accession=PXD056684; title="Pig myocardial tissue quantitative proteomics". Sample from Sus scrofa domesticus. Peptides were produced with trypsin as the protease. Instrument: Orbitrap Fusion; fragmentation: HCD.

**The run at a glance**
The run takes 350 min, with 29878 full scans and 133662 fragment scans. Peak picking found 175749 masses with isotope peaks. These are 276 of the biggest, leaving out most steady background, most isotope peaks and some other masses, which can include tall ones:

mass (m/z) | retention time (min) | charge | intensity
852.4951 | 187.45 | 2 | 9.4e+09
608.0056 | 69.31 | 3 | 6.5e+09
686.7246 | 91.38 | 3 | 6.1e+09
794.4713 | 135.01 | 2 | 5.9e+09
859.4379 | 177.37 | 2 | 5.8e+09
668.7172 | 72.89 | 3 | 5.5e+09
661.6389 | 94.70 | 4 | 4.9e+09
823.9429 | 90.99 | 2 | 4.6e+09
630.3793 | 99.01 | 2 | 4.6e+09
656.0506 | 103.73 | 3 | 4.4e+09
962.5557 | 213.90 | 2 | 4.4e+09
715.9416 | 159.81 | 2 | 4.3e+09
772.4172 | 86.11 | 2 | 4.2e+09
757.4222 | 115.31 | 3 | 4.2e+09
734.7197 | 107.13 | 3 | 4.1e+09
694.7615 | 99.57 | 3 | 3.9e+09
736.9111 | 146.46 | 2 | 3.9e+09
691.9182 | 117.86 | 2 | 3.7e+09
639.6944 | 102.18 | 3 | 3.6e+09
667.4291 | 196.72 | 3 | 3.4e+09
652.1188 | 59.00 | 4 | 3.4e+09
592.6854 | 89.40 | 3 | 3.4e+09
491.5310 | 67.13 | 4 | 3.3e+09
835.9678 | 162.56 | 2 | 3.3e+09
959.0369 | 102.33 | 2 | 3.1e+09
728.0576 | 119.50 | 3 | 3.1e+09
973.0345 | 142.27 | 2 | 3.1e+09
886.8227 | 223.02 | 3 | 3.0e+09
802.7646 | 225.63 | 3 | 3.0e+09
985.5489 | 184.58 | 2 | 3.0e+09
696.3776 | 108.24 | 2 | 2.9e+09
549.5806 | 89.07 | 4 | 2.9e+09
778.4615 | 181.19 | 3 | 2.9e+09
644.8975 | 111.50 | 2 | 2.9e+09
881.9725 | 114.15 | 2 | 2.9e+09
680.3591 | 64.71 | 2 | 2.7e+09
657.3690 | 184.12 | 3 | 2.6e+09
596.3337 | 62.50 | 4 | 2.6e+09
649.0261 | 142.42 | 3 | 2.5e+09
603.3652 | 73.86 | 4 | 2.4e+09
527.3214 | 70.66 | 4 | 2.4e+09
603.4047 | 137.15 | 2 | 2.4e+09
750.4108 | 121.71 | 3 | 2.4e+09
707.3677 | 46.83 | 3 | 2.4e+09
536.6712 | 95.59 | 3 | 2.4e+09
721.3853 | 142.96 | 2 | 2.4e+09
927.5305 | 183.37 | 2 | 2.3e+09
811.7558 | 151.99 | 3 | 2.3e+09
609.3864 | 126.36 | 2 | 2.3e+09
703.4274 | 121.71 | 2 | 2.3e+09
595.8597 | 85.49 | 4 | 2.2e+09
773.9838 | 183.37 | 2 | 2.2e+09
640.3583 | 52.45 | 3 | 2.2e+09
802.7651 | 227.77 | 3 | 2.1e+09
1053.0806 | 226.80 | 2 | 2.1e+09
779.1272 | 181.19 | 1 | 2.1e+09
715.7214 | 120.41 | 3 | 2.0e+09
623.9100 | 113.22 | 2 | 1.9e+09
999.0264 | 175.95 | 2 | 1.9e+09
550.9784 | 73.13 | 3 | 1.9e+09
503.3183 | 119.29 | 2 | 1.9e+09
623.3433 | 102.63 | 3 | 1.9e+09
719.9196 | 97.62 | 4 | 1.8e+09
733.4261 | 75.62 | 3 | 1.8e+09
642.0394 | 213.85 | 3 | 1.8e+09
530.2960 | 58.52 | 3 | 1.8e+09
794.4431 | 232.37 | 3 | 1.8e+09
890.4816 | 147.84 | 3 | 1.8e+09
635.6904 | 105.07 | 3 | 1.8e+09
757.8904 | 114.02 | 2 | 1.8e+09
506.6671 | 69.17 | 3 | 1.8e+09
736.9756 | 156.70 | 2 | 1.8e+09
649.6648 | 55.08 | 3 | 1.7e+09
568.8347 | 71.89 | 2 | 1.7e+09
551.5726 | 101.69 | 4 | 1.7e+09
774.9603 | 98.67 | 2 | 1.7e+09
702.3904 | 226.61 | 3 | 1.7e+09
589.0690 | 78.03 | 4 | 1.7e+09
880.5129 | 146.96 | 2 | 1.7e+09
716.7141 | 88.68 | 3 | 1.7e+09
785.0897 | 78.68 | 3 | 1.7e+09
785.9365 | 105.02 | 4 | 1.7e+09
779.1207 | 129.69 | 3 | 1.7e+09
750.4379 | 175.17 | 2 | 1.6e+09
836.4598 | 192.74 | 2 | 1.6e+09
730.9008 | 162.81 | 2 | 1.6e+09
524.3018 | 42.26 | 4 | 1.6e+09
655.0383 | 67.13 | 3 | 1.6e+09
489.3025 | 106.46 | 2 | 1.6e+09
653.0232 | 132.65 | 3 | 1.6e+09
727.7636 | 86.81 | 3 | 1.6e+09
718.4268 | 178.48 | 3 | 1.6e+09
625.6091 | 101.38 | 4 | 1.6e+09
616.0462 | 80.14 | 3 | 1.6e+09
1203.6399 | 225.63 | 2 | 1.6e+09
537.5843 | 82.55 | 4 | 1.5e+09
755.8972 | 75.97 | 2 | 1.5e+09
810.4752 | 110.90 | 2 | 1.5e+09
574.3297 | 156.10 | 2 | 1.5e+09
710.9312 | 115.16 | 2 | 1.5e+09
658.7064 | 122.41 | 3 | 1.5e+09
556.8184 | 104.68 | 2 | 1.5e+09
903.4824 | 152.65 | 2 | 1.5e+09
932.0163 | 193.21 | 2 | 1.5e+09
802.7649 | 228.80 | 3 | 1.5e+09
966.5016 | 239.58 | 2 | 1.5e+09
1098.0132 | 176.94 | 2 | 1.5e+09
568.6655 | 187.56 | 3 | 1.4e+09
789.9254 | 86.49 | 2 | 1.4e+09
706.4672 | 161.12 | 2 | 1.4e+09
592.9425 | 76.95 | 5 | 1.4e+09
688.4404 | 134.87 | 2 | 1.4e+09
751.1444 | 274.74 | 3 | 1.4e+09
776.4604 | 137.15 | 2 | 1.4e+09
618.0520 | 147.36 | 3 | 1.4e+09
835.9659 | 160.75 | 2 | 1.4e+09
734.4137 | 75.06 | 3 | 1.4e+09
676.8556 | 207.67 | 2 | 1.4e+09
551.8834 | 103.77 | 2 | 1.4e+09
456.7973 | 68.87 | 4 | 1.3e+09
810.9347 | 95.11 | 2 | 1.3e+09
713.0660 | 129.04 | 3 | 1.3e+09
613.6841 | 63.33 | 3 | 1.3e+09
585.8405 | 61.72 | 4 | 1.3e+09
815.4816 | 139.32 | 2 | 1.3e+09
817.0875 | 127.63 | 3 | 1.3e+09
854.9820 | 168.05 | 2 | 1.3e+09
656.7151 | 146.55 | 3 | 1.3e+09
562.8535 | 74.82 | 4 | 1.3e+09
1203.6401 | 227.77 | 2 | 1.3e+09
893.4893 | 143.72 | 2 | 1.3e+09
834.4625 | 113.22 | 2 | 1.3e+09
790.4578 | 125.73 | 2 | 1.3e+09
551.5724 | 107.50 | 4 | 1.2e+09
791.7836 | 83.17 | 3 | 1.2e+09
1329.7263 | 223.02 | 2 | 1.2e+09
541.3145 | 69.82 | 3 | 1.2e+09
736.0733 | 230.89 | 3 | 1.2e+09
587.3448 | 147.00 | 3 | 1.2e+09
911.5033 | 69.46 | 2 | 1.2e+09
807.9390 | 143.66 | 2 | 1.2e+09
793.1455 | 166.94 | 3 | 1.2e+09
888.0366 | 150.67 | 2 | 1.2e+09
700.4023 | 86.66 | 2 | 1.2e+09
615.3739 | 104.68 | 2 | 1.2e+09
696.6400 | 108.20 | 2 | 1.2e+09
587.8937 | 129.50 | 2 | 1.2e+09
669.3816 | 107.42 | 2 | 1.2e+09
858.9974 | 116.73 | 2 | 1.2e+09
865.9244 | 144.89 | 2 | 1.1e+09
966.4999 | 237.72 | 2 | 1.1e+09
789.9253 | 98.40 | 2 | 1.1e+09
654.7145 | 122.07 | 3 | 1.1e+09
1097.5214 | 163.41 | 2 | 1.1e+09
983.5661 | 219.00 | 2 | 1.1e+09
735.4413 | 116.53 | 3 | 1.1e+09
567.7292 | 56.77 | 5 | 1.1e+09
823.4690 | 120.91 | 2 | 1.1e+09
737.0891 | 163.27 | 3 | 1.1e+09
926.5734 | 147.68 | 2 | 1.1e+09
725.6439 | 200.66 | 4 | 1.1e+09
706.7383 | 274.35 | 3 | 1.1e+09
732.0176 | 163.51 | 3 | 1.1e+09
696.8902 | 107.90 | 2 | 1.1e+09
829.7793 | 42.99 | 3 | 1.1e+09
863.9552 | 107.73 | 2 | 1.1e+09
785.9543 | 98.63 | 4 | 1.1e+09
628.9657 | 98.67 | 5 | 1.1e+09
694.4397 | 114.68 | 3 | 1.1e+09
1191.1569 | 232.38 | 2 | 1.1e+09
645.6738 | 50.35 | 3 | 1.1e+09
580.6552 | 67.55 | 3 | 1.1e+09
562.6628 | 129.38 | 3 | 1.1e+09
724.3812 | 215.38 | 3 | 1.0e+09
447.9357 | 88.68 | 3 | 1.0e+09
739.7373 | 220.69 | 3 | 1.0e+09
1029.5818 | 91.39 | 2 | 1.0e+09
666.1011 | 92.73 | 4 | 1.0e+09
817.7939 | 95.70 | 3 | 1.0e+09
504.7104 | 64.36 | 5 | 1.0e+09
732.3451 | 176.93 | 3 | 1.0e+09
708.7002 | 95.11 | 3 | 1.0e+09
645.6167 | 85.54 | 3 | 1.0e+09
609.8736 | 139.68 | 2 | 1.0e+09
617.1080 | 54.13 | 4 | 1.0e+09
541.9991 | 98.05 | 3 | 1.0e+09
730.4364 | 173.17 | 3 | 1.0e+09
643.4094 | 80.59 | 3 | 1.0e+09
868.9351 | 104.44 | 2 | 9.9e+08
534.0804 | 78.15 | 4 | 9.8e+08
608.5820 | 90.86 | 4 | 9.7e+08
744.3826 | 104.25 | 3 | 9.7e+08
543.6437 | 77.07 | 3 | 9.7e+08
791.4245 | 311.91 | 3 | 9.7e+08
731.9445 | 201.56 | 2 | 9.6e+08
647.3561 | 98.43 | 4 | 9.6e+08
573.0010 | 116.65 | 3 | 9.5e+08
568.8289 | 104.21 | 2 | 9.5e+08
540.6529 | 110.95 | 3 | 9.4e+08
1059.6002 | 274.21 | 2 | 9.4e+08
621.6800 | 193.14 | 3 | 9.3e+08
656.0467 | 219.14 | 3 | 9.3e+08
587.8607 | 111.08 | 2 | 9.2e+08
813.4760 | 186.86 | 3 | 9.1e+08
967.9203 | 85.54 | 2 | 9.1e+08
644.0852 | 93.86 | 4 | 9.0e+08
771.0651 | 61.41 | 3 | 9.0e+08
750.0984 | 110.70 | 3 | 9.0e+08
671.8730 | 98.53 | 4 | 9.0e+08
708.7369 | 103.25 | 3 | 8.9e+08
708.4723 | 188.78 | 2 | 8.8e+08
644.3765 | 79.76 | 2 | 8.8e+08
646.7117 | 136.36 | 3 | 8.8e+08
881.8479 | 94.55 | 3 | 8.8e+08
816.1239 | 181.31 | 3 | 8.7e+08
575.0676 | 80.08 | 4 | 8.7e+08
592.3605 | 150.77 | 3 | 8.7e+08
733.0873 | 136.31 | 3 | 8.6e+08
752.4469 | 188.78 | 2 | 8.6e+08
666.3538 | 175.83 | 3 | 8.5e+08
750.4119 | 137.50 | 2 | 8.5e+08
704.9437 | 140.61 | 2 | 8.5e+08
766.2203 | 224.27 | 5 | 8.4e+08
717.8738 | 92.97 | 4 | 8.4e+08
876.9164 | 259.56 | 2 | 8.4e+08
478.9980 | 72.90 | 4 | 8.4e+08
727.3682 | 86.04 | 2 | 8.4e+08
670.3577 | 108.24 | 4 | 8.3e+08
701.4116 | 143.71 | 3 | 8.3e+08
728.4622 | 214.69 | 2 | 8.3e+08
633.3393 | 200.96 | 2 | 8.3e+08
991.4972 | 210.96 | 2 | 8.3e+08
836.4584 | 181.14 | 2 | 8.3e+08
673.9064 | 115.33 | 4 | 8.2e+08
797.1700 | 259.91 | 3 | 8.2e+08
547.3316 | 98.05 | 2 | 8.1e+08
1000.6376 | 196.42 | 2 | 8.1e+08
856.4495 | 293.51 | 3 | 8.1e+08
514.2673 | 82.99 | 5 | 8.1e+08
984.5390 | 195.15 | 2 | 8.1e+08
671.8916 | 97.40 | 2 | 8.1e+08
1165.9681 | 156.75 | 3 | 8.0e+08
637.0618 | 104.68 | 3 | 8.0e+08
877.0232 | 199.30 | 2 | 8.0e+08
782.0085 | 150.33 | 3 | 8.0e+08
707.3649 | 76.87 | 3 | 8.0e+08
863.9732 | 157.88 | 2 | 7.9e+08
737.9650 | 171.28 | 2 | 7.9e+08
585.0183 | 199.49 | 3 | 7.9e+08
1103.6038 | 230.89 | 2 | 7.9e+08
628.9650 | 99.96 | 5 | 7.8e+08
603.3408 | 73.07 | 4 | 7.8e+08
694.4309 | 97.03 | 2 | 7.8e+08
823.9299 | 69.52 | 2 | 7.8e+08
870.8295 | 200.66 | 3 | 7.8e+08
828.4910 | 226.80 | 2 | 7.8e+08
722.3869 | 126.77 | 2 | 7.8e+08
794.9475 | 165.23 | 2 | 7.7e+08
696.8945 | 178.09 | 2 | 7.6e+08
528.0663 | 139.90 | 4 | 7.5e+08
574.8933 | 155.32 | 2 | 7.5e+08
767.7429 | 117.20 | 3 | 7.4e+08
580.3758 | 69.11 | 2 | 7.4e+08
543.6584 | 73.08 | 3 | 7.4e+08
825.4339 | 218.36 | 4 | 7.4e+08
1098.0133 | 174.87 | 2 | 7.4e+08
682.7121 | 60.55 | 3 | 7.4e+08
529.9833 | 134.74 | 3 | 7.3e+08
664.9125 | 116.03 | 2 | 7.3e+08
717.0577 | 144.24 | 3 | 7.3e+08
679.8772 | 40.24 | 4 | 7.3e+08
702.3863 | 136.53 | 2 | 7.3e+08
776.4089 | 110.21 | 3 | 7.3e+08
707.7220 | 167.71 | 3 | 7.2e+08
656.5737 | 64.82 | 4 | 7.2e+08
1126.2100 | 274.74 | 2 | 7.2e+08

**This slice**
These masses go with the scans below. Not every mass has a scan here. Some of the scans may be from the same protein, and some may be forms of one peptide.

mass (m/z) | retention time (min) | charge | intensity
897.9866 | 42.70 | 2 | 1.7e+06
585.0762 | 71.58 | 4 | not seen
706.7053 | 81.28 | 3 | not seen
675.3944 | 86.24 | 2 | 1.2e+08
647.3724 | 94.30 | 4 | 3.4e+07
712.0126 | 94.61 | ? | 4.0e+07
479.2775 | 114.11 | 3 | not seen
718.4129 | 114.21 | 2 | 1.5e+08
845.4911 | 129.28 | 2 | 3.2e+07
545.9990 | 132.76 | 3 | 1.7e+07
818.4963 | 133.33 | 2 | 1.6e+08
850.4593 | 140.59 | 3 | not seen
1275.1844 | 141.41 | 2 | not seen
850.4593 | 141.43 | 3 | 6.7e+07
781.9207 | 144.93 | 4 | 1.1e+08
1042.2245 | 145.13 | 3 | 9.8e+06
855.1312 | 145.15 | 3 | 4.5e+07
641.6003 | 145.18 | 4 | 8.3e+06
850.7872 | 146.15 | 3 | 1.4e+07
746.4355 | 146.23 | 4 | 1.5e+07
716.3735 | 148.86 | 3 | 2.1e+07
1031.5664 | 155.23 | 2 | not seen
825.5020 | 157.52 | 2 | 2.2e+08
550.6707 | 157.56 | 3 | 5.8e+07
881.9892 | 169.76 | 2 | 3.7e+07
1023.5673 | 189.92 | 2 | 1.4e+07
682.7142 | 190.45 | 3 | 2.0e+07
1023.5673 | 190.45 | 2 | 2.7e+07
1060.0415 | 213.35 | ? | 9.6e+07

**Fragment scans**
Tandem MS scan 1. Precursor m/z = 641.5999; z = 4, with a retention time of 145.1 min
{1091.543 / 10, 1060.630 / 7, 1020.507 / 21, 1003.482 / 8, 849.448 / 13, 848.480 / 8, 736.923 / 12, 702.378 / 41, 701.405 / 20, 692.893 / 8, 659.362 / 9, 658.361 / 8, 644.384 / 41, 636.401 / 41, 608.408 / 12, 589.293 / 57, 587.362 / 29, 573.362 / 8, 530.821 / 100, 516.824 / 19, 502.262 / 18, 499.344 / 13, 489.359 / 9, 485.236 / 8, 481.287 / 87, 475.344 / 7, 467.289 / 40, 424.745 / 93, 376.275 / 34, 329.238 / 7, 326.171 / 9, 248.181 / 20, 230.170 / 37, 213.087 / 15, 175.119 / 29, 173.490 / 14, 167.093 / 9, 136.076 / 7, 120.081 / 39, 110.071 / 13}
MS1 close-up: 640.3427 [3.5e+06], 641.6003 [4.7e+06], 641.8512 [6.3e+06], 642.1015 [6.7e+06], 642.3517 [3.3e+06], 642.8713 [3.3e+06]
Call: [+229.1629]-VIGHPDIVINNAAGNFISPTER
How sure: very high
Peak annotations: 175.119 = y1; 502.262 = y4; 589.293 = y5; 702.378 = y6; 849.448 = y7; 1020.507 = y9; 1091.543 = y10; 329.238 = b1; 499.344 = b3; 636.401 = b4; 848.480 = b6; 424.745 = b6²⁺; 481.287 = b7²⁺; 1060.630 = b8; 530.821 = b8²⁺; 587.362 = b9²⁺; 644.384 = b10²⁺; 701.405 = b11²⁺; 736.923 = b12²⁺; 485.236 = y4-NH3; 1003.482 = y9-NH3; 692.893 = b11-NH3²⁺; 608.408 = a4; 213.087 = internal PD; 326.171 = internal PDI; 110.071 = imm H; 120.081 = imm F; 230.170 = cleaved tag

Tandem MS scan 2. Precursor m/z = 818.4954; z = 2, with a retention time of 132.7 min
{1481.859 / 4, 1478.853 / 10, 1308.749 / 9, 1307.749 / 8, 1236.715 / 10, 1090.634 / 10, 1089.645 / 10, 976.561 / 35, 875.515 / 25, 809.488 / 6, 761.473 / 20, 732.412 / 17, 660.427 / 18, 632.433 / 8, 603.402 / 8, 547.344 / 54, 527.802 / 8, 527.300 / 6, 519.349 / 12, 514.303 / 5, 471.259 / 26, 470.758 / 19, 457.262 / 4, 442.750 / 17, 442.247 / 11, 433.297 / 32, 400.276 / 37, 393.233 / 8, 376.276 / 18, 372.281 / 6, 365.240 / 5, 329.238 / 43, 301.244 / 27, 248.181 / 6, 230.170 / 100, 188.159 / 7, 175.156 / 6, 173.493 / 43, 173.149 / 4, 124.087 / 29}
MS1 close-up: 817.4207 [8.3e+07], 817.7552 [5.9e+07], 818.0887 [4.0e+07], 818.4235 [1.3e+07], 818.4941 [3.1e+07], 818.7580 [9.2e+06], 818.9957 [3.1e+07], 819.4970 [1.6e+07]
Call: [+229.1629]-VAFITGGGTGIGK[+229.1629]
How sure: very high
Peak annotations: 376.276 = y1; 433.297 = y2; 603.402 = y4; 976.561 = y9; 1089.645 = y10; 1236.715 = y11; 1307.749 = y12; 329.238 = b1; 400.276 = b2; 547.344 = b3; 660.427 = b4; 761.473 = b5; 875.515 = b7; 301.244 = a1; 372.281 = a2; 519.349 = a3; 632.433 = a4; 809.488 = precursor-H2O²⁺; 230.170 = cleaved tag; 1308.749 = y12+i

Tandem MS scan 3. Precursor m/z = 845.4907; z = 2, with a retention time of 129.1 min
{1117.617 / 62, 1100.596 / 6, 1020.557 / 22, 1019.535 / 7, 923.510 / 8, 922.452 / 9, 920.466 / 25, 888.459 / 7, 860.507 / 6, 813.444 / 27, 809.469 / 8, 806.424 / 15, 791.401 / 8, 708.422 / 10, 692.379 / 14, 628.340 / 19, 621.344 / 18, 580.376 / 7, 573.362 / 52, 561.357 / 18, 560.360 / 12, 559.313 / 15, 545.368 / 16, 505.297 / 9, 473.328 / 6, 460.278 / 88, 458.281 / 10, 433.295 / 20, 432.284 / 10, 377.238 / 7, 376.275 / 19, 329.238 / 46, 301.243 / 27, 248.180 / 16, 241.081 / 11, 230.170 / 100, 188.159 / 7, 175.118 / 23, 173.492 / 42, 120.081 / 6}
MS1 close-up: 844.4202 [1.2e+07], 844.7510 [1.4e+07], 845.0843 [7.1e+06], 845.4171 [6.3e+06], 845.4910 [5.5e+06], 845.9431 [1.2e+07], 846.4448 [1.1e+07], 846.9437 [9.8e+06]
Call: [+229.1629]-VMLPPNTFQGK[+229.1629]
How sure: very high
Peak annotations: 376.275 = y1; 433.295 = y2; 561.357 = y3; 708.422 = y4; 809.469 = y5; 923.510 = y6; 1020.557 = y7; 1117.617 = y8; 559.313 = y8²⁺; 329.238 = b1; 460.278 = b2; 573.362 = b3; 1100.596 = y8-NH3; 301.243 = a1; 432.284 = a2; 545.368 = a3; 120.081 = imm F; 230.170 = cleaved tag

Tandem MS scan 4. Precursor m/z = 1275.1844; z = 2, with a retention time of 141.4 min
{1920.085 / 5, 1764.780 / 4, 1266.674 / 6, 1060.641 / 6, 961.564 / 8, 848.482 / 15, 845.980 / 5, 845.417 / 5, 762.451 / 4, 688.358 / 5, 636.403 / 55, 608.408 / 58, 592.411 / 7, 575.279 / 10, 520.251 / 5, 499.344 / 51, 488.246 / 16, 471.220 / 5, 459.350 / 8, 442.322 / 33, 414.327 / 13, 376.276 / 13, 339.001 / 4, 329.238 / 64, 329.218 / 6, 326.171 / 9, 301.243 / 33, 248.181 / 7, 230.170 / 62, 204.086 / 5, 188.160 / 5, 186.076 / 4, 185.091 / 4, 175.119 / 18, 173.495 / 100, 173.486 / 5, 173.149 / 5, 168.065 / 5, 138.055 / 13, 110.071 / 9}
Call: [+229.1629]-VIGHPDIVINNAAGNFISPSER
How sure: very high
Peak annotations: 175.119 = y1; 488.246 = y4; 575.279 = y5; 688.358 = y6; 329.238 = b1; 442.322 = b2; 499.344 = b3; 636.403 = b4; 848.482 = b6; 961.564 = b7; 1060.641 = b8; 471.220 = y4-NH3; 301.243 = a1; 414.327 = a2; 608.408 = a4; 1266.674 = precursor-NH3²⁺; 185.091 = internal SP; 326.171 = internal PDI; 110.071 = imm H; 230.170 = cleaved tag

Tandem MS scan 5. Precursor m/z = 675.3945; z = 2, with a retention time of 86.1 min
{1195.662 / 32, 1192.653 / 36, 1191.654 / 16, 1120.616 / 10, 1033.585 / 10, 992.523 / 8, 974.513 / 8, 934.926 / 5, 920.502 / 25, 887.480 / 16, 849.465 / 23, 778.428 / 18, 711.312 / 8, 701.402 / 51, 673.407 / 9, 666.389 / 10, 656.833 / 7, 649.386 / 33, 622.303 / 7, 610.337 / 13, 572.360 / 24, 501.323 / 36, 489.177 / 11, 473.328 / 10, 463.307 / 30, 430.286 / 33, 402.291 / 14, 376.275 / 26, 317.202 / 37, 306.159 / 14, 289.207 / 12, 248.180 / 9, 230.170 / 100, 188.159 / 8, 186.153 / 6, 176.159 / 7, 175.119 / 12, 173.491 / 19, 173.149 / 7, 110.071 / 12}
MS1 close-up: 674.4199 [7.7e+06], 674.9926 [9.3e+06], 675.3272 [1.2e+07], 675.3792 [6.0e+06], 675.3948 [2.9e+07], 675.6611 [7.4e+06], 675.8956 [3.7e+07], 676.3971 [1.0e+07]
Call: [+229.1629]-SLAAEWSK[+229.1629]
How sure: very high
Peak annotations: 376.275 = y1; 463.307 = y2; 649.386 = y3; 778.428 = y4; 849.465 = y5; 920.502 = y6; 1033.585 = y7; 317.202 = b1; 430.286 = b2; 501.323 = b3; 572.360 = b4; 701.402 = b5; 887.480 = b6; 974.513 = b7; 289.207 = a1; 402.291 = a2; 473.328 = a3; 673.407 = a5; 666.389 = precursor-H2O²⁺; 230.170 = cleaved tag

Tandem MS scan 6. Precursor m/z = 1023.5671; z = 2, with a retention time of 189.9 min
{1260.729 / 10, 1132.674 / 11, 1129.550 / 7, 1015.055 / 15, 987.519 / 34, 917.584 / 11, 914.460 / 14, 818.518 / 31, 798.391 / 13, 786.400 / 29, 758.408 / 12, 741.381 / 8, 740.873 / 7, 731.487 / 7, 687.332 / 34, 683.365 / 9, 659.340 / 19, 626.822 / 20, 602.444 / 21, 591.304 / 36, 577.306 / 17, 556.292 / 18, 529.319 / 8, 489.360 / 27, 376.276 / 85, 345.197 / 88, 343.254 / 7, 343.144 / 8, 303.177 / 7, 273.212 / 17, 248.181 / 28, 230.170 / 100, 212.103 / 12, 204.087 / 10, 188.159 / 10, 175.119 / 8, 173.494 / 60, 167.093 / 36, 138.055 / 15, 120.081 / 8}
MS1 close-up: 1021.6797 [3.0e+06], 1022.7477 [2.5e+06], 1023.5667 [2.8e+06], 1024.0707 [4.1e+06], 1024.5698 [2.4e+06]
Call: [+229.1629]-DPNMVQNTVSELIK[+229.1629]
How sure: very high
Peak annotations: 376.276 = y1; 489.360 = y2; 602.444 = y3; 731.487 = y4; 818.518 = y5; 917.584 = y6; 1132.674 = y8; 1260.729 = y9; 345.197 = b1; 556.292 = b3; 687.332 = b4; 786.400 = b5; 914.460 = b6; 1129.550 = b8; 659.340 = a4; 758.408 = a5; 1015.055 = precursor-NH3²⁺; 212.103 = internal PN; 343.144 = internal PNM; 230.170 = cleaved tag

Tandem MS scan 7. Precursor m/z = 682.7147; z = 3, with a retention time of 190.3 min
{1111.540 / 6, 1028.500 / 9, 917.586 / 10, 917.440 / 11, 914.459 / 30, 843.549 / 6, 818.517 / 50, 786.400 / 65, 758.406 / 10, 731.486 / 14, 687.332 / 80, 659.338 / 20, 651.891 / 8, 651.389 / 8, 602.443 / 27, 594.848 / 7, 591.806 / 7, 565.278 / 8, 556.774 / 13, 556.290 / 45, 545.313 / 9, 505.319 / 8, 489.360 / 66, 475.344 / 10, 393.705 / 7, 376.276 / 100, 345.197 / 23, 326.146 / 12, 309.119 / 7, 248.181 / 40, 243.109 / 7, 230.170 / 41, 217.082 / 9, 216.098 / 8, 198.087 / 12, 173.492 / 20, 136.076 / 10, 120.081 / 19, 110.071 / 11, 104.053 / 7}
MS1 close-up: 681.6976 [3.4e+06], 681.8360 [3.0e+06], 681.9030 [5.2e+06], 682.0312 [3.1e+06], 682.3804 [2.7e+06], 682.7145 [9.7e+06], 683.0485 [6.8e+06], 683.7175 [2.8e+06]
Same neutral mass as scan 6, at another charge and at about the same time. Shared peaks include that scan's b5, b6, y1, y2, y3, y4, y5 and y6.
Call: [+229.1629]-DPNMVQNTVSELIK[+229.1629]
How sure: very high
Peak annotations: 376.276 = y1; 489.360 = y2; 602.443 = y3; 731.486 = y4; 818.517 = y5; 917.586 = y6; 345.197 = b1; 556.290 = b3; 687.332 = b4; 786.400 = b5; 914.459 = b6; 1028.500 = b7; 1111.540 = b8-H2O; 659.338 = a4; 758.406 = a5; 198.087 = internal NT-H2O; 216.098 = internal NT; 217.082 = internal SE; 243.109 = internal QN; 104.053 = imm M; 230.170 = cleaved tag

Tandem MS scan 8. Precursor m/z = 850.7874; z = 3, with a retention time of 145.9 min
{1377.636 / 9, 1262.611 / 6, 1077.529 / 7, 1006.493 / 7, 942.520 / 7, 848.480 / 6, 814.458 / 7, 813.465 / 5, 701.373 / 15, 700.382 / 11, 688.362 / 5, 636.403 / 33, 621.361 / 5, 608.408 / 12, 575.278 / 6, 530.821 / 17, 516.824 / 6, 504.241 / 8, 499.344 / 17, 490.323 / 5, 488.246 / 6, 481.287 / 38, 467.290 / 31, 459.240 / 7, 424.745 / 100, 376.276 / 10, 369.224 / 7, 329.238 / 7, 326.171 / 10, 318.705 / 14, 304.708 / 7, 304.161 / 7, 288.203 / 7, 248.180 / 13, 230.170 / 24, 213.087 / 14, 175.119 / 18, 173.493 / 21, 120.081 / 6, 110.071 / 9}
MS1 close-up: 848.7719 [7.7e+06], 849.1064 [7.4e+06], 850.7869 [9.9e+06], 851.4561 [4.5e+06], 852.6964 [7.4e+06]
Relative to scan 4, this peptide measures about 0.99 Da heavier. The peaks in common include that scan's b1, b3, b4, b6, y1, y4, y5 and y6.
Call: [+229.1629]-VIGHPDIVIN[+0.9840]NAAGNFISPSER
How sure: high
Peak annotations: 175.119 = y1; 304.161 = y2; 488.246 = y4; 575.278 = y5; 688.362 = y6; 1006.493 = y9; 1077.529 = y10; 1262.611 = y12; 1377.636 = y13; 329.238 = b1; 499.344 = b3; 636.403 = b4; 318.705 = b4²⁺; 848.480 = b6; 424.745 = b6²⁺; 481.287 = b7²⁺; 530.821 = b8²⁺; 608.408 = a4; 213.087 = internal PD; 326.171 = internal PDI; 110.071 = imm H; 120.081 = imm F; 230.170 = cleaved tag

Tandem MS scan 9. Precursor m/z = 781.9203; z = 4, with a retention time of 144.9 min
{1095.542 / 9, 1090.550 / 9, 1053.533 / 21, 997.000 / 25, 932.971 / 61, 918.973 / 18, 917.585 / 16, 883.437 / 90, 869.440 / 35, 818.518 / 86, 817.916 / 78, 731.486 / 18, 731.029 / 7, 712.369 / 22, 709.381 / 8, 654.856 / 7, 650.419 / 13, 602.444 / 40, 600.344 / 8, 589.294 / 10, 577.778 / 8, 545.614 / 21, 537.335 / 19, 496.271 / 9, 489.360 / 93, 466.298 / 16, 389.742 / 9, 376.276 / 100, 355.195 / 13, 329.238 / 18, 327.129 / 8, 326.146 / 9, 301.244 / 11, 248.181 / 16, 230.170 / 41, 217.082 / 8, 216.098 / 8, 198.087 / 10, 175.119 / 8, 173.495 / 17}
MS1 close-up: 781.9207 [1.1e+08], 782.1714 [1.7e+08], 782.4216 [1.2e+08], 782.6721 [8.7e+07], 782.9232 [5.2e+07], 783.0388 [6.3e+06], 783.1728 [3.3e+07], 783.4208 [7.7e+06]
Relative to scan 7, the neutral mass is about 1078.53 Da heavier. Recurring here: scan 7's y1, y2, y3, y4, y5 and y6.
Call: [+229.1629]-VHAIQC[+57.0215]DVRDPNMVQNTVSELIK[+229.1629]
How sure: very high
Peak annotations: 376.276 = y1; 489.360 = y2; 602.444 = y3; 731.486 = y4; 818.518 = y5; 917.585 = y6; 329.238 = b1; 466.298 = b2; 537.335 = b3; 650.419 = b4; 389.742 = b5²⁺; 1053.533 = b7; 654.856 = b9²⁺; 712.369 = b10²⁺; 817.916 = b12²⁺; 545.614 = b12³⁺; 883.437 = b13²⁺; 589.294 = b13³⁺; 932.971 = b14²⁺; 997.000 = b15²⁺; 1095.542 = b17-H2O²⁺; 301.244 = a1; 198.087 = internal NT-H2O; 216.098 = internal NT; 217.082 = internal SE; 327.129 = internal DPN; 230.170 = cleaved tag

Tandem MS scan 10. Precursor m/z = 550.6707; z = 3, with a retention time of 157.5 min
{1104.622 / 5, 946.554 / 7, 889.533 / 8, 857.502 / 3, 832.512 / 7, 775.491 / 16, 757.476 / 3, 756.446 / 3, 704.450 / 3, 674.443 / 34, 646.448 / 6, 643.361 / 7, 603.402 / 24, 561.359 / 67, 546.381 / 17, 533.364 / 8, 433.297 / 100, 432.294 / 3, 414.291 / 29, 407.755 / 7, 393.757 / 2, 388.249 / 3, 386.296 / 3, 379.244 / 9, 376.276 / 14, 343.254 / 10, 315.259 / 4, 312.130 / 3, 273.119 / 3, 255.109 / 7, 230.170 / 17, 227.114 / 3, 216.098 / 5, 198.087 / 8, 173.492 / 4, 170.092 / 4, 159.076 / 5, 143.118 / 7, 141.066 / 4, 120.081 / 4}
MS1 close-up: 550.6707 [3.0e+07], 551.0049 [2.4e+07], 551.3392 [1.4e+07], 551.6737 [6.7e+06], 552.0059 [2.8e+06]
Call: [+229.1629]-LAFITGGGTGIGK[+229.1629]
How sure: very high
Peak annotations: 376.276 = y1; 433.297 = y2; 546.381 = y3; 603.402 = y4; 704.450 = y5; 343.254 = b1; 414.291 = b2; 561.359 = b3; 674.443 = b4; 775.491 = b5; 832.512 = b6; 889.533 = b7; 946.554 = b8; 1104.622 = b10; 857.502 = y8-H2O; 757.476 = b5-H2O; 315.259 = a1; 386.296 = a2; 533.364 = a3; 646.448 = a4; 141.066 = internal TG-H2O; 159.076 = internal TG; 198.087 = internal TGG-H2O; 216.098 = internal TGG; 273.119 = internal TGGG; 120.081 = imm F; 230.170 = cleaved tag

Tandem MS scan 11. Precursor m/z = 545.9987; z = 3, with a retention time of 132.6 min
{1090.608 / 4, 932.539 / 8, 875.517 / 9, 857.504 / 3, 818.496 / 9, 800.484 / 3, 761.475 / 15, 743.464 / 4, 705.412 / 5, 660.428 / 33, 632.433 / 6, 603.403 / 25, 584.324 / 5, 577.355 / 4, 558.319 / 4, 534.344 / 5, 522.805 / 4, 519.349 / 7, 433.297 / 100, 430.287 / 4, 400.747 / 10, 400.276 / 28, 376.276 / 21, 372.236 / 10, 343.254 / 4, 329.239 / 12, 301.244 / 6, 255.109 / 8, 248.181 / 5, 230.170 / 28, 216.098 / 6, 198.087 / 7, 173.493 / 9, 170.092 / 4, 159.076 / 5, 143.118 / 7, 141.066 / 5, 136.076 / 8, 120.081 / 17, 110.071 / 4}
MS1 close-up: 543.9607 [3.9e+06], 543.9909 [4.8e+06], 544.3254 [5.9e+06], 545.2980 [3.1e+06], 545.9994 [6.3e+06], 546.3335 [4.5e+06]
Same neutral mass as scan 2, at another charge and at about the same time. Shared peaks include that scan's b1, b2, b4, b5, b7, y1, y2 and y4.
Call: [+229.1629]-VAFITGGGTGIGK[+229.1629]
How sure: very high
Peak annotations: 376.276 = y1; 433.297 = y2; 603.403 = y4; 329.239 = b1; 400.276 = b2; 660.428 = b4; 761.475 = b5; 818.496 = b6; 875.517 = b7; 932.539 = b8; 1090.608 = b10; 372.236 = y6-H2O²⁺; 400.747 = y7-H2O²⁺; 743.464 = b5-H2O; 800.484 = b6-H2O; 857.504 = b7-H2O; 301.244 = a1; 519.349 = a3; 632.433 = a4; 141.066 = internal TG-H2O; 159.076 = internal TG; 198.087 = internal TGG-H2O; 216.098 = internal TGG; 120.081 = imm F; 230.170 = cleaved tag

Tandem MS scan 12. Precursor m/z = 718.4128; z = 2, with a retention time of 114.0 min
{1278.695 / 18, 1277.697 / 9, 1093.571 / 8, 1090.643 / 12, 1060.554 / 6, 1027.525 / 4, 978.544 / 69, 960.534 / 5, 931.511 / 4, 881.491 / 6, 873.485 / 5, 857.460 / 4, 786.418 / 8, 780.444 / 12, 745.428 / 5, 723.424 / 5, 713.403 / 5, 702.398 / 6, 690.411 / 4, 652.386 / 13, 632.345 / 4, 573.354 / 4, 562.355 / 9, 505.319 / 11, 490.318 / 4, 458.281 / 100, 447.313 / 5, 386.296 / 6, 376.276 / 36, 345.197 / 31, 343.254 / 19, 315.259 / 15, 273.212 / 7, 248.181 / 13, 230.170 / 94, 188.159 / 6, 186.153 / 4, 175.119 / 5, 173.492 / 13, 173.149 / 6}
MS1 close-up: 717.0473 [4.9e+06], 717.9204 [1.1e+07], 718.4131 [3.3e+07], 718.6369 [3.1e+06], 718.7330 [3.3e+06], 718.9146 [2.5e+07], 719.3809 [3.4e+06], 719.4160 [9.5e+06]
Call: [+229.1629]-LDPTGAFEK[+229.1629]
How sure: very high
Peak annotations: 376.276 = y1; 505.319 = y2; 652.386 = y3; 723.424 = y4; 780.444 = y5; 881.491 = y6; 978.544 = y7; 1093.571 = y8; 343.254 = b1; 458.281 = b2; 713.403 = b5; 931.511 = b7; 1060.554 = b8; 960.534 = y7-H2O; 315.259 = a1; 230.170 = cleaved tag

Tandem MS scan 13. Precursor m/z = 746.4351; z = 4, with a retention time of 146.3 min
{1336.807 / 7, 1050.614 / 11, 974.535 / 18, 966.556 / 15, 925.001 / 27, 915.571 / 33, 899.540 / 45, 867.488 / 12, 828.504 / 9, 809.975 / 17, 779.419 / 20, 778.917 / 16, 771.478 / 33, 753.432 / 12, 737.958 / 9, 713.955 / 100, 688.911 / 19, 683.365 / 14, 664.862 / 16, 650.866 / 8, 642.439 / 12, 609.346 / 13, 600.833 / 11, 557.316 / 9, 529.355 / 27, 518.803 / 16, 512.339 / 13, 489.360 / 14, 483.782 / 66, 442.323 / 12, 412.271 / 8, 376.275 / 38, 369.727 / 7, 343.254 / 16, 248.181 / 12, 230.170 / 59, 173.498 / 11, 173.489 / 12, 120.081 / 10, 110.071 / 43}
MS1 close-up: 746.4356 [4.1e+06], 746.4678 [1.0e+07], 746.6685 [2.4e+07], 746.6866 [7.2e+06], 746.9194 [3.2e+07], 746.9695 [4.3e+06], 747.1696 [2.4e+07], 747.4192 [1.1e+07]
Call: [+229.1629]-RPSAPIDFSQIDPGK[+229.1629]PESILK[+229.1629]
How sure: very high
Peak annotations: 376.275 = y1; 489.360 = y2; 915.571 = y6; 713.955 = y9²⁺; 369.727 = b5²⁺; 966.556 = b7; 483.782 = b7²⁺; 557.316 = b8²⁺; 600.833 = b9²⁺; 664.862 = b10²⁺; 778.917 = b12²⁺; 512.339 = internal PGK[+229.1629]; 120.081 = imm F; 230.170 = cleaved tag; 779.419 = b12²⁺+i

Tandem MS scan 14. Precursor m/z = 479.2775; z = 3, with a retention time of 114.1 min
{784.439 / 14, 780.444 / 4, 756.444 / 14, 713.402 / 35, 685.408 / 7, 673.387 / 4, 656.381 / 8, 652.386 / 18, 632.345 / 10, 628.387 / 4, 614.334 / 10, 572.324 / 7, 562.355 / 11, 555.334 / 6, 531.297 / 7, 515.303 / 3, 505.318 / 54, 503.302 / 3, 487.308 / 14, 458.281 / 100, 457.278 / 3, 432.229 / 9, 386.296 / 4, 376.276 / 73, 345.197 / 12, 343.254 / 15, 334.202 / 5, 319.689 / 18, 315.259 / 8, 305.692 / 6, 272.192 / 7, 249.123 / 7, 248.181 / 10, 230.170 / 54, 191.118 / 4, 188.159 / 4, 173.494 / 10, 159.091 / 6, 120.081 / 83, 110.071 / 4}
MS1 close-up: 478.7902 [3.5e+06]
The same neutral mass as scan 12, at another charge and at about the same time. Recurring here: that scan's b1, b2, b5, y1, y2, y3 and y5.
Call: [+229.1629]-LDPTGAFEK[+229.1629]
How sure: very high
Peak annotations: 376.276 = y1; 505.318 = y2; 652.386 = y3; 780.444 = y5; 343.254 = b1; 458.281 = b2; 555.334 = b3; 656.381 = b4; 713.402 = b5; 784.439 = b6; 487.308 = y2-H2O; 315.259 = a1; 628.387 = a4; 685.408 = a5; 756.444 = a6; 120.081 = imm F; 230.170 = cleaved tag

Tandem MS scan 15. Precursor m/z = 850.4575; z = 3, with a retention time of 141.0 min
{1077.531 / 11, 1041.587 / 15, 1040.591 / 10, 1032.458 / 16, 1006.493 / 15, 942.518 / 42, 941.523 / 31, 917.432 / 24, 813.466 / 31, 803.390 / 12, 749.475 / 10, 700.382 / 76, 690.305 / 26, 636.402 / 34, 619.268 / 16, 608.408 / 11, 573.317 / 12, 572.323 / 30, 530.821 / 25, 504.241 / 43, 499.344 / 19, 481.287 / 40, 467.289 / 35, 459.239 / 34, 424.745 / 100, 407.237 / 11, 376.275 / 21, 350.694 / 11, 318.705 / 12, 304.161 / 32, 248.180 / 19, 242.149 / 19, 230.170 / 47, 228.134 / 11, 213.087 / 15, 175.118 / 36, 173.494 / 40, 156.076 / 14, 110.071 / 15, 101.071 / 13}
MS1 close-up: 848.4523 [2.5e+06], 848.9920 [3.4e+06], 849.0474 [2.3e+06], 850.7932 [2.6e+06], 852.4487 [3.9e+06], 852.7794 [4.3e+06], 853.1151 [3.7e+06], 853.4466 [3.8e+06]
Same neutral mass as scan 4, in a different charge state and at about the same time. Recurring here: that scan's b3, b4 and y1.
Call: [+229.1629]-VIGHPDIVINNAAGNFISPSER
How sure: high
Peak annotations: 175.118 = y1; 304.161 = y2; 1006.493 = y9; 1077.531 = y10; 499.344 = b3; 636.402 = b4; 318.705 = b4²⁺; 424.745 = b6²⁺; 481.287 = b7²⁺; 530.821 = b8²⁺; 608.408 = a4; 110.071 = imm H; 230.170 = cleaved tag

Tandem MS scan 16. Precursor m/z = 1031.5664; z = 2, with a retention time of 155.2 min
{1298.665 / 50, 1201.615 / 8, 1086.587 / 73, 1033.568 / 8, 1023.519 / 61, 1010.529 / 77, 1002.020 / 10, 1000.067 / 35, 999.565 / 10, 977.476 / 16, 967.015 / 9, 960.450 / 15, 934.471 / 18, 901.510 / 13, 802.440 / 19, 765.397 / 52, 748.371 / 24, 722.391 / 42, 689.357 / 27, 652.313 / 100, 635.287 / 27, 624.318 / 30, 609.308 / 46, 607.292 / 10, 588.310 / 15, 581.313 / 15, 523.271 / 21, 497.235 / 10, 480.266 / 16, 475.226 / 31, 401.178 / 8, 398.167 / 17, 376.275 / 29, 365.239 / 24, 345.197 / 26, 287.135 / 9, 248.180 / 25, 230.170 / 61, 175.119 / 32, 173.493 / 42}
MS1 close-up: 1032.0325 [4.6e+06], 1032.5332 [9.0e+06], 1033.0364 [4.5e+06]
Call: [+229.1629]-DPNM[+15.9949]VQNTVSELIK[+229.1629]
How sure: low
Peak annotations: 376.275 = y1; 345.197 = b1; 802.440 = y12-NH3²⁺; 999.565 = precursor-CH4SO²⁺; 230.170 = cleaved tag

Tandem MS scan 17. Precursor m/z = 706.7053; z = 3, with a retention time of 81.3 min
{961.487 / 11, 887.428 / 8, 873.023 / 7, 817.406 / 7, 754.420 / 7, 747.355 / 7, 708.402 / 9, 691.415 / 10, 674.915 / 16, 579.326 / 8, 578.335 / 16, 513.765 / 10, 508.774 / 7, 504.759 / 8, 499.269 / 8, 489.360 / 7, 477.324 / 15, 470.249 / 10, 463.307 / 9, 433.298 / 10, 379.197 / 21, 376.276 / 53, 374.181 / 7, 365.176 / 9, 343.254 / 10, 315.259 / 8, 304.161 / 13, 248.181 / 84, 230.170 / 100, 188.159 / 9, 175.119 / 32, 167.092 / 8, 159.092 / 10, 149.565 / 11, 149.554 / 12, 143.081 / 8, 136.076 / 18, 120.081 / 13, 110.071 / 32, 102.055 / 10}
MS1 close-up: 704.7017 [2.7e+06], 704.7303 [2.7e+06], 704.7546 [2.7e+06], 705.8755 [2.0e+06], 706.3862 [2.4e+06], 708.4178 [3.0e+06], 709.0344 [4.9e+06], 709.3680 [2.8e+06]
Call: [+229.1629]-MTTH[+57.0215]LSSLGAQC[+57.0215]VIASR
How sure: very low
Peak annotations: 175.119 = y1; 961.487 = y9; 379.197 = b4²⁺; 887.428 = y8-NH3; 470.249 = b6-H2O²⁺; 513.765 = b7-H2O²⁺; 110.071 = imm H; 230.170 = cleaved tag

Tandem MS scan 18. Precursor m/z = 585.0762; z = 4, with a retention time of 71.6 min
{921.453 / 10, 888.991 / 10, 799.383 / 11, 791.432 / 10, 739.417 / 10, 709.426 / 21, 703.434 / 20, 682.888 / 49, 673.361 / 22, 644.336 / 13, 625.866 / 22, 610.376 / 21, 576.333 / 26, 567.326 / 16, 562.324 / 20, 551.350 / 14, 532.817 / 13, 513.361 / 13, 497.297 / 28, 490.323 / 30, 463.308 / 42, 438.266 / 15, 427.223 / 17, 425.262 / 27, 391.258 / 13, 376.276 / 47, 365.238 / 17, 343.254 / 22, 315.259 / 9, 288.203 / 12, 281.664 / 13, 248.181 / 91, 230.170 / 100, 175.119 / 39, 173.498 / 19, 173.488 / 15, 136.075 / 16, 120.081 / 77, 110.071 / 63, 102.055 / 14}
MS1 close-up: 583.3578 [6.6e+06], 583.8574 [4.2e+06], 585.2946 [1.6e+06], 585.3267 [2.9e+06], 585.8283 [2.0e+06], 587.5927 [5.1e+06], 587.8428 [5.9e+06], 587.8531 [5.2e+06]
Call: [+229.1629]-K[+229.1629]H[+57.0215]PDASVNFSEFSK[+229.1629]
How sure: moderate
Peak annotations: 376.276 = y1; 463.308 = y2; 610.376 = y3; 739.417 = y4; 391.258 = b2²⁺; 497.297 = b4²⁺; 532.817 = b5²⁺; 576.333 = b6²⁺; 625.866 = b7²⁺; 682.888 = b8²⁺; 567.326 = b6-H2O²⁺; 791.432 = b10-NH3²⁺; 102.055 = imm E; 110.071 = imm H; 120.081 = imm F; 230.170 = cleaved tag

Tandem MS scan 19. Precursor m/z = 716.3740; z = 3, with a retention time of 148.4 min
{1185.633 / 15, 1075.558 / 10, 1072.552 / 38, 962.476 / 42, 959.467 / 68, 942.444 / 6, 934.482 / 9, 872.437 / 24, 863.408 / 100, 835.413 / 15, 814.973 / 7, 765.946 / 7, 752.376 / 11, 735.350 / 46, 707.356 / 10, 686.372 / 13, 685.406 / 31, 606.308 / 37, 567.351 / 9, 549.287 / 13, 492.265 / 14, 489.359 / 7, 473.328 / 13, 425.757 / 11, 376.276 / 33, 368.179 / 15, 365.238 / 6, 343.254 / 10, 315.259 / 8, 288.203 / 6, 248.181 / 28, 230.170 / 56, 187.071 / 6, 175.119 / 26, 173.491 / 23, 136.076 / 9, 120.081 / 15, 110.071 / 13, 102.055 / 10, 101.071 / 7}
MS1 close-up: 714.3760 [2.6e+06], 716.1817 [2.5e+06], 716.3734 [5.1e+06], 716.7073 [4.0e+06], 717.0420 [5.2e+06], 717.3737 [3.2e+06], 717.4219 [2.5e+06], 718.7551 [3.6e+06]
Call: [+229.1629]-FDGGEQVLLSGEFNHLR
How sure: very high
Peak annotations: 175.119 = y1; 288.203 = y2; 686.372 = y5; 872.437 = y7; 959.467 = y8; 1072.552 = y9; 1185.633 = y10; 492.265 = b2; 549.287 = b3; 606.308 = b4; 735.350 = b5; 863.408 = b6; 962.476 = b7; 1075.558 = b8; 942.444 = y8-NH3; 707.356 = a5; 835.413 = a6; 934.482 = a7; 187.071 = internal GE; 101.071 = imm Q; 102.055 = imm E; 110.071 = imm H; 120.081 = imm F; 230.170 = cleaved tag

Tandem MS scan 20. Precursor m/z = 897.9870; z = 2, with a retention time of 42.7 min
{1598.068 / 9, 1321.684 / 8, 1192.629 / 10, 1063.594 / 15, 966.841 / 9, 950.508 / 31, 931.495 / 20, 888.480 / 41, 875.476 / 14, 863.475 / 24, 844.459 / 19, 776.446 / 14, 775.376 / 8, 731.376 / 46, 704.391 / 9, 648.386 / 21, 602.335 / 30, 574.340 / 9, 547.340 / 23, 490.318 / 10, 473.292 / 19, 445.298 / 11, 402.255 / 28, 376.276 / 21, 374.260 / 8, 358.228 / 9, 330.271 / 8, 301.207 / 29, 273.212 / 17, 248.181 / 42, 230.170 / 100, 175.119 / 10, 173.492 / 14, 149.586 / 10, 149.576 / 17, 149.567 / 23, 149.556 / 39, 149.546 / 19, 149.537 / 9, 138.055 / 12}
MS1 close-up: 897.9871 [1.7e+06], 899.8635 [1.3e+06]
Call: [+229.1629]-ATAEEISSQTGNK[+229.1629] picked at isotope +1
How sure: very high
Peak annotations: 376.276 = y1; 490.318 = y2; 547.340 = y3; 648.386 = y4; 776.446 = y5; 863.475 = y6; 950.508 = y7; 1063.594 = y8; 1192.629 = y9; 1321.684 = y10; 301.207 = b1; 402.255 = b2; 473.292 = b3; 602.335 = b4; 731.376 = b5; 844.459 = b6; 931.495 = b7; 273.212 = a1; 374.260 = a2; 445.298 = a3; 574.340 = a4; 888.480 = precursor-H2O²⁺; 230.170 = cleaved tag

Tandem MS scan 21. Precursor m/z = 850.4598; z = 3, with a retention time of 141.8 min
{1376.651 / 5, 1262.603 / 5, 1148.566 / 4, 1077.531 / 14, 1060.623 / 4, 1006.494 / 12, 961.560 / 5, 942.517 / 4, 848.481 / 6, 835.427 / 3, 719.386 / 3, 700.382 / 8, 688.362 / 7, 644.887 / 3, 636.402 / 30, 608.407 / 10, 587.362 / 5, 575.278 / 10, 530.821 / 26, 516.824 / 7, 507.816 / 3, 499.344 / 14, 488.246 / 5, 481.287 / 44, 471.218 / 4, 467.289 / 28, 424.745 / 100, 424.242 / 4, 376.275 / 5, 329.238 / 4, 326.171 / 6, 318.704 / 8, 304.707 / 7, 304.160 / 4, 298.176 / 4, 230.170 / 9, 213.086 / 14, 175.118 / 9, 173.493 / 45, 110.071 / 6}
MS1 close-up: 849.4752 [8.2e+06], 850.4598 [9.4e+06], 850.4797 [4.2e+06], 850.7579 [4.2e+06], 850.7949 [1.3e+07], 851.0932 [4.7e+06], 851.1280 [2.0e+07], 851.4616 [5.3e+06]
The same neutral mass as scan 4, at another charge and at about the same time. Shared peaks include scan 4's b4, b6, b7, b8, y1, y4, y5 and y6.
Call: [+229.1629]-VIGHPDIVINNAAGNFISPSER
How sure: very high
Peak annotations: 175.118 = y1; 304.160 = y2; 488.246 = y4; 575.278 = y5; 688.362 = y6; 835.427 = y7; 1006.494 = y9; 1077.531 = y10; 1148.566 = y11; 1262.603 = y12; 1376.651 = y13; 329.238 = b1; 499.344 = b3; 636.402 = b4; 318.704 = b4²⁺; 848.481 = b6; 424.745 = b6²⁺; 961.560 = b7; 481.287 = b7²⁺; 1060.623 = b8; 530.821 = b8²⁺; 587.362 = b9²⁺; 471.218 = y4-NH3; 608.407 = a4; 213.086 = internal PD; 298.176 = internal ISP; 326.171 = internal PDI; 110.071 = imm H; 230.170 = cleaved tag

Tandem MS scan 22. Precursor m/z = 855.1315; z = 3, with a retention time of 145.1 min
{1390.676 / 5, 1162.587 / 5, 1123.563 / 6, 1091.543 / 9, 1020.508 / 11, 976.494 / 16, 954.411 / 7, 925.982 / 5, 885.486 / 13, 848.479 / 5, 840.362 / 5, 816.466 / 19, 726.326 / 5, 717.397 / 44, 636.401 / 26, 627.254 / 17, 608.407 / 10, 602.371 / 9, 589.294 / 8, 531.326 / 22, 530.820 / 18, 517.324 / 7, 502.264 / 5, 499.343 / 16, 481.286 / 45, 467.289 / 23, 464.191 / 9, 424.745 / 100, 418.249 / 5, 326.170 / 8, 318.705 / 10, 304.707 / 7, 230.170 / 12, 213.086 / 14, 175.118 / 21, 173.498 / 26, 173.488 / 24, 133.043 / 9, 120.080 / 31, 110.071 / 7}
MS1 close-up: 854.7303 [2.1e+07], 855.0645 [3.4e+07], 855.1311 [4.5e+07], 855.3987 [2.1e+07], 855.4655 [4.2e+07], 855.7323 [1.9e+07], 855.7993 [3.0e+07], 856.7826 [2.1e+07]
The same neutral mass as scan 1, at another charge and at about the same time. Shared peaks include scan 1's b6²⁺, b7²⁺, b8²⁺, y1, y4, y5, y9 and y10.
Call: [+229.1629]-VIGHPDIVINNAAGNFISPTER
How sure: very high
Peak annotations: 175.118 = y1; 502.264 = y4; 589.294 = y5; 1020.508 = y9; 1091.543 = y10; 1162.587 = y11; 1390.676 = y13; 499.343 = b3; 636.401 = b4; 318.705 = b4²⁺; 848.479 = b6; 424.745 = b6²⁺; 481.286 = b7²⁺; 530.820 = b8²⁺; 608.407 = a4; 213.086 = internal PD; 326.170 = internal PDI; 110.071 = imm H; 120.080 = imm F; 230.170 = cleaved tag; 531.326 = b8²⁺+i
Probable second peptide in the scan: [+229.1629]-TSLADVC[+57.0215]FVEEQNNVYC[+57.0215]ER [z=3] - 418.249 = b2; 464.191 = y3; 602.371 = b4; 627.254 = y4; 717.397 = b5; 726.326 = y5; 816.466 = b6; 840.362 = y6; 954.411 = y7; 976.494 = b7; 1123.563 = b8

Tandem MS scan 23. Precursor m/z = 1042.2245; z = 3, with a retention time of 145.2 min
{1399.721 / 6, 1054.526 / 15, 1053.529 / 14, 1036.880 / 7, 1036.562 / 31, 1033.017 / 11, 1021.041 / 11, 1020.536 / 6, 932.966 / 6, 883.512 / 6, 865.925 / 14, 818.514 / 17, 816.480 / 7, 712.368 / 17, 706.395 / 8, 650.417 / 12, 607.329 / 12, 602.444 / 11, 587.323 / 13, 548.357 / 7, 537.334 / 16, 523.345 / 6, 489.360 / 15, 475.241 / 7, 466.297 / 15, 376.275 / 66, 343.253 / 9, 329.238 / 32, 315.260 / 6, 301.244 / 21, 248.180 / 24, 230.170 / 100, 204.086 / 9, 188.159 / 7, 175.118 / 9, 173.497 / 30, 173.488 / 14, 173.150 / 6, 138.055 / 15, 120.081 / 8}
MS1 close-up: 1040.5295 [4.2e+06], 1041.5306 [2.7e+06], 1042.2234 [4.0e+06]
The same neutral mass as scan 9, in a different charge state and at about the same time. Shared peaks include scan 9's b4, b7, b10²⁺, b14²⁺, y1, y2, y3 and y5.
Call: [+229.1629]-VHAIQC[+57.0215]DVRDPNMVQNTVSELIK[+229.1629]
How sure: very high
Peak annotations: 376.275 = y1; 489.360 = y2; 602.444 = y3; 818.514 = y5; 1036.562 = y16²⁺; 329.238 = b1; 466.297 = b2; 537.334 = b3; 650.417 = b4; 1053.529 = b7; 712.368 = b10²⁺; 932.966 = b14²⁺; 301.244 = a1; 230.170 = cleaved tag; 1054.526 = b7+i

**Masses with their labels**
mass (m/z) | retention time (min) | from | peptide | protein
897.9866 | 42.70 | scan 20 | [+229.1629]-ATAEEISSQTGNK[+229.1629] picked at isotope +1 | DECR1
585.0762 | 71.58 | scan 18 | [+229.1629]-K[+229.1629]H[+57.0215]PDASVNFSEFSK[+229.1629] (uncertain) | High mobility group protein B1 (A0A8D0LHV2), if the peptide is right
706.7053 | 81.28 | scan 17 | [+229.1629]-MTTH[+57.0215]LSSLGAQC[+57.0215]VIASR (only a guess) | DECR1, if the peptide is right
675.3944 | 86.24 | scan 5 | [+229.1629]-SLAAEWSK[+229.1629] | DECR1
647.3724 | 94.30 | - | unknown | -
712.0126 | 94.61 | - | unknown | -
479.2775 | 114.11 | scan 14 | [+229.1629]-LDPTGAFEK[+229.1629] | DECR1
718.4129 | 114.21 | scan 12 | [+229.1629]-LDPTGAFEK[+229.1629] | DECR1
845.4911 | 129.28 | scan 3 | [+229.1629]-VMLPPNTFQGK[+229.1629] | DECR1
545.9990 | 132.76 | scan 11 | [+229.1629]-VAFITGGGTGIGK[+229.1629] | a variant or close relative of DECR1
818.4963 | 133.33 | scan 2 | [+229.1629]-VAFITGGGTGIGK[+229.1629] | a variant or close relative of DECR1
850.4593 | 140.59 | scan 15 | [+229.1629]-VIGHPDIVINNAAGNFISPSER | a variant or close relative of DECR1
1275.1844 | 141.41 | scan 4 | [+229.1629]-VIGHPDIVINNAAGNFISPSER | a variant or close relative of DECR1
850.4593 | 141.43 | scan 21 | [+229.1629]-VIGHPDIVINNAAGNFISPSER | a variant or close relative of DECR1
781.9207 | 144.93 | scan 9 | [+229.1629]-VHAIQC[+57.0215]DVRDPNMVQNTVSELIK[+229.1629] | DECR1
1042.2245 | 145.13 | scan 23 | [+229.1629]-VHAIQC[+57.0215]DVRDPNMVQNTVSELIK[+229.1629] | DECR1
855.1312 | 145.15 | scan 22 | [+229.1629]-VIGHPDIVINNAAGNFISPTER | DECR1
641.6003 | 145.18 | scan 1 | [+229.1629]-VIGHPDIVINNAAGNFISPTER | DECR1
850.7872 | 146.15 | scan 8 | [+229.1629]-VIGHPDIVIN[+0.9840]NAAGNFISPSER | a variant or close relative of DECR1
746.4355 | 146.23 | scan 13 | [+229.1629]-RPSAPIDFSQIDPGK[+229.1629]PESILK[+229.1629] | LRP chaperone MESD (A0A8D0N9H9)
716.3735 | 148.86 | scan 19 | [+229.1629]-FDGGEQVLLSGEFNHLR | DECR1
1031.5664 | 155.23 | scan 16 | [+229.1629]-DPNM[+15.9949]VQNTVSELIK[+229.1629] (uncertain) | DECR1, if the peptide is right
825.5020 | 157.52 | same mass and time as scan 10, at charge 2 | [+229.1629]-LAFITGGGTGIGK[+229.1629] | DECR1
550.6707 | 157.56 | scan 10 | [+229.1629]-LAFITGGGTGIGK[+229.1629] | DECR1
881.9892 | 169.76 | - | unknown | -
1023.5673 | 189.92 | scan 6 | [+229.1629]-DPNMVQNTVSELIK[+229.1629] | DECR1
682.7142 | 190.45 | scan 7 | [+229.1629]-DPNMVQNTVSELIK[+229.1629] | DECR1
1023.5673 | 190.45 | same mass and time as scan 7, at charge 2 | [+229.1629]-DPNMVQNTVSELIK[+229.1629] | DECR1
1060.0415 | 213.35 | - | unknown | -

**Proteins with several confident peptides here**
- Scans 1, 2, 3, 4, 5, 6, 7, 8, 9, 10, 11, 12, 14, 15, 19, 20, 21, 22 and 23: 11 peptides of 2,4-dienoyl-CoA reductase [(3E)-enoyl-CoA-producing], mitochondrial (DECR1, A0A4X1UDE2) or of its close relatives. Scans 16 and 17 may belong here too.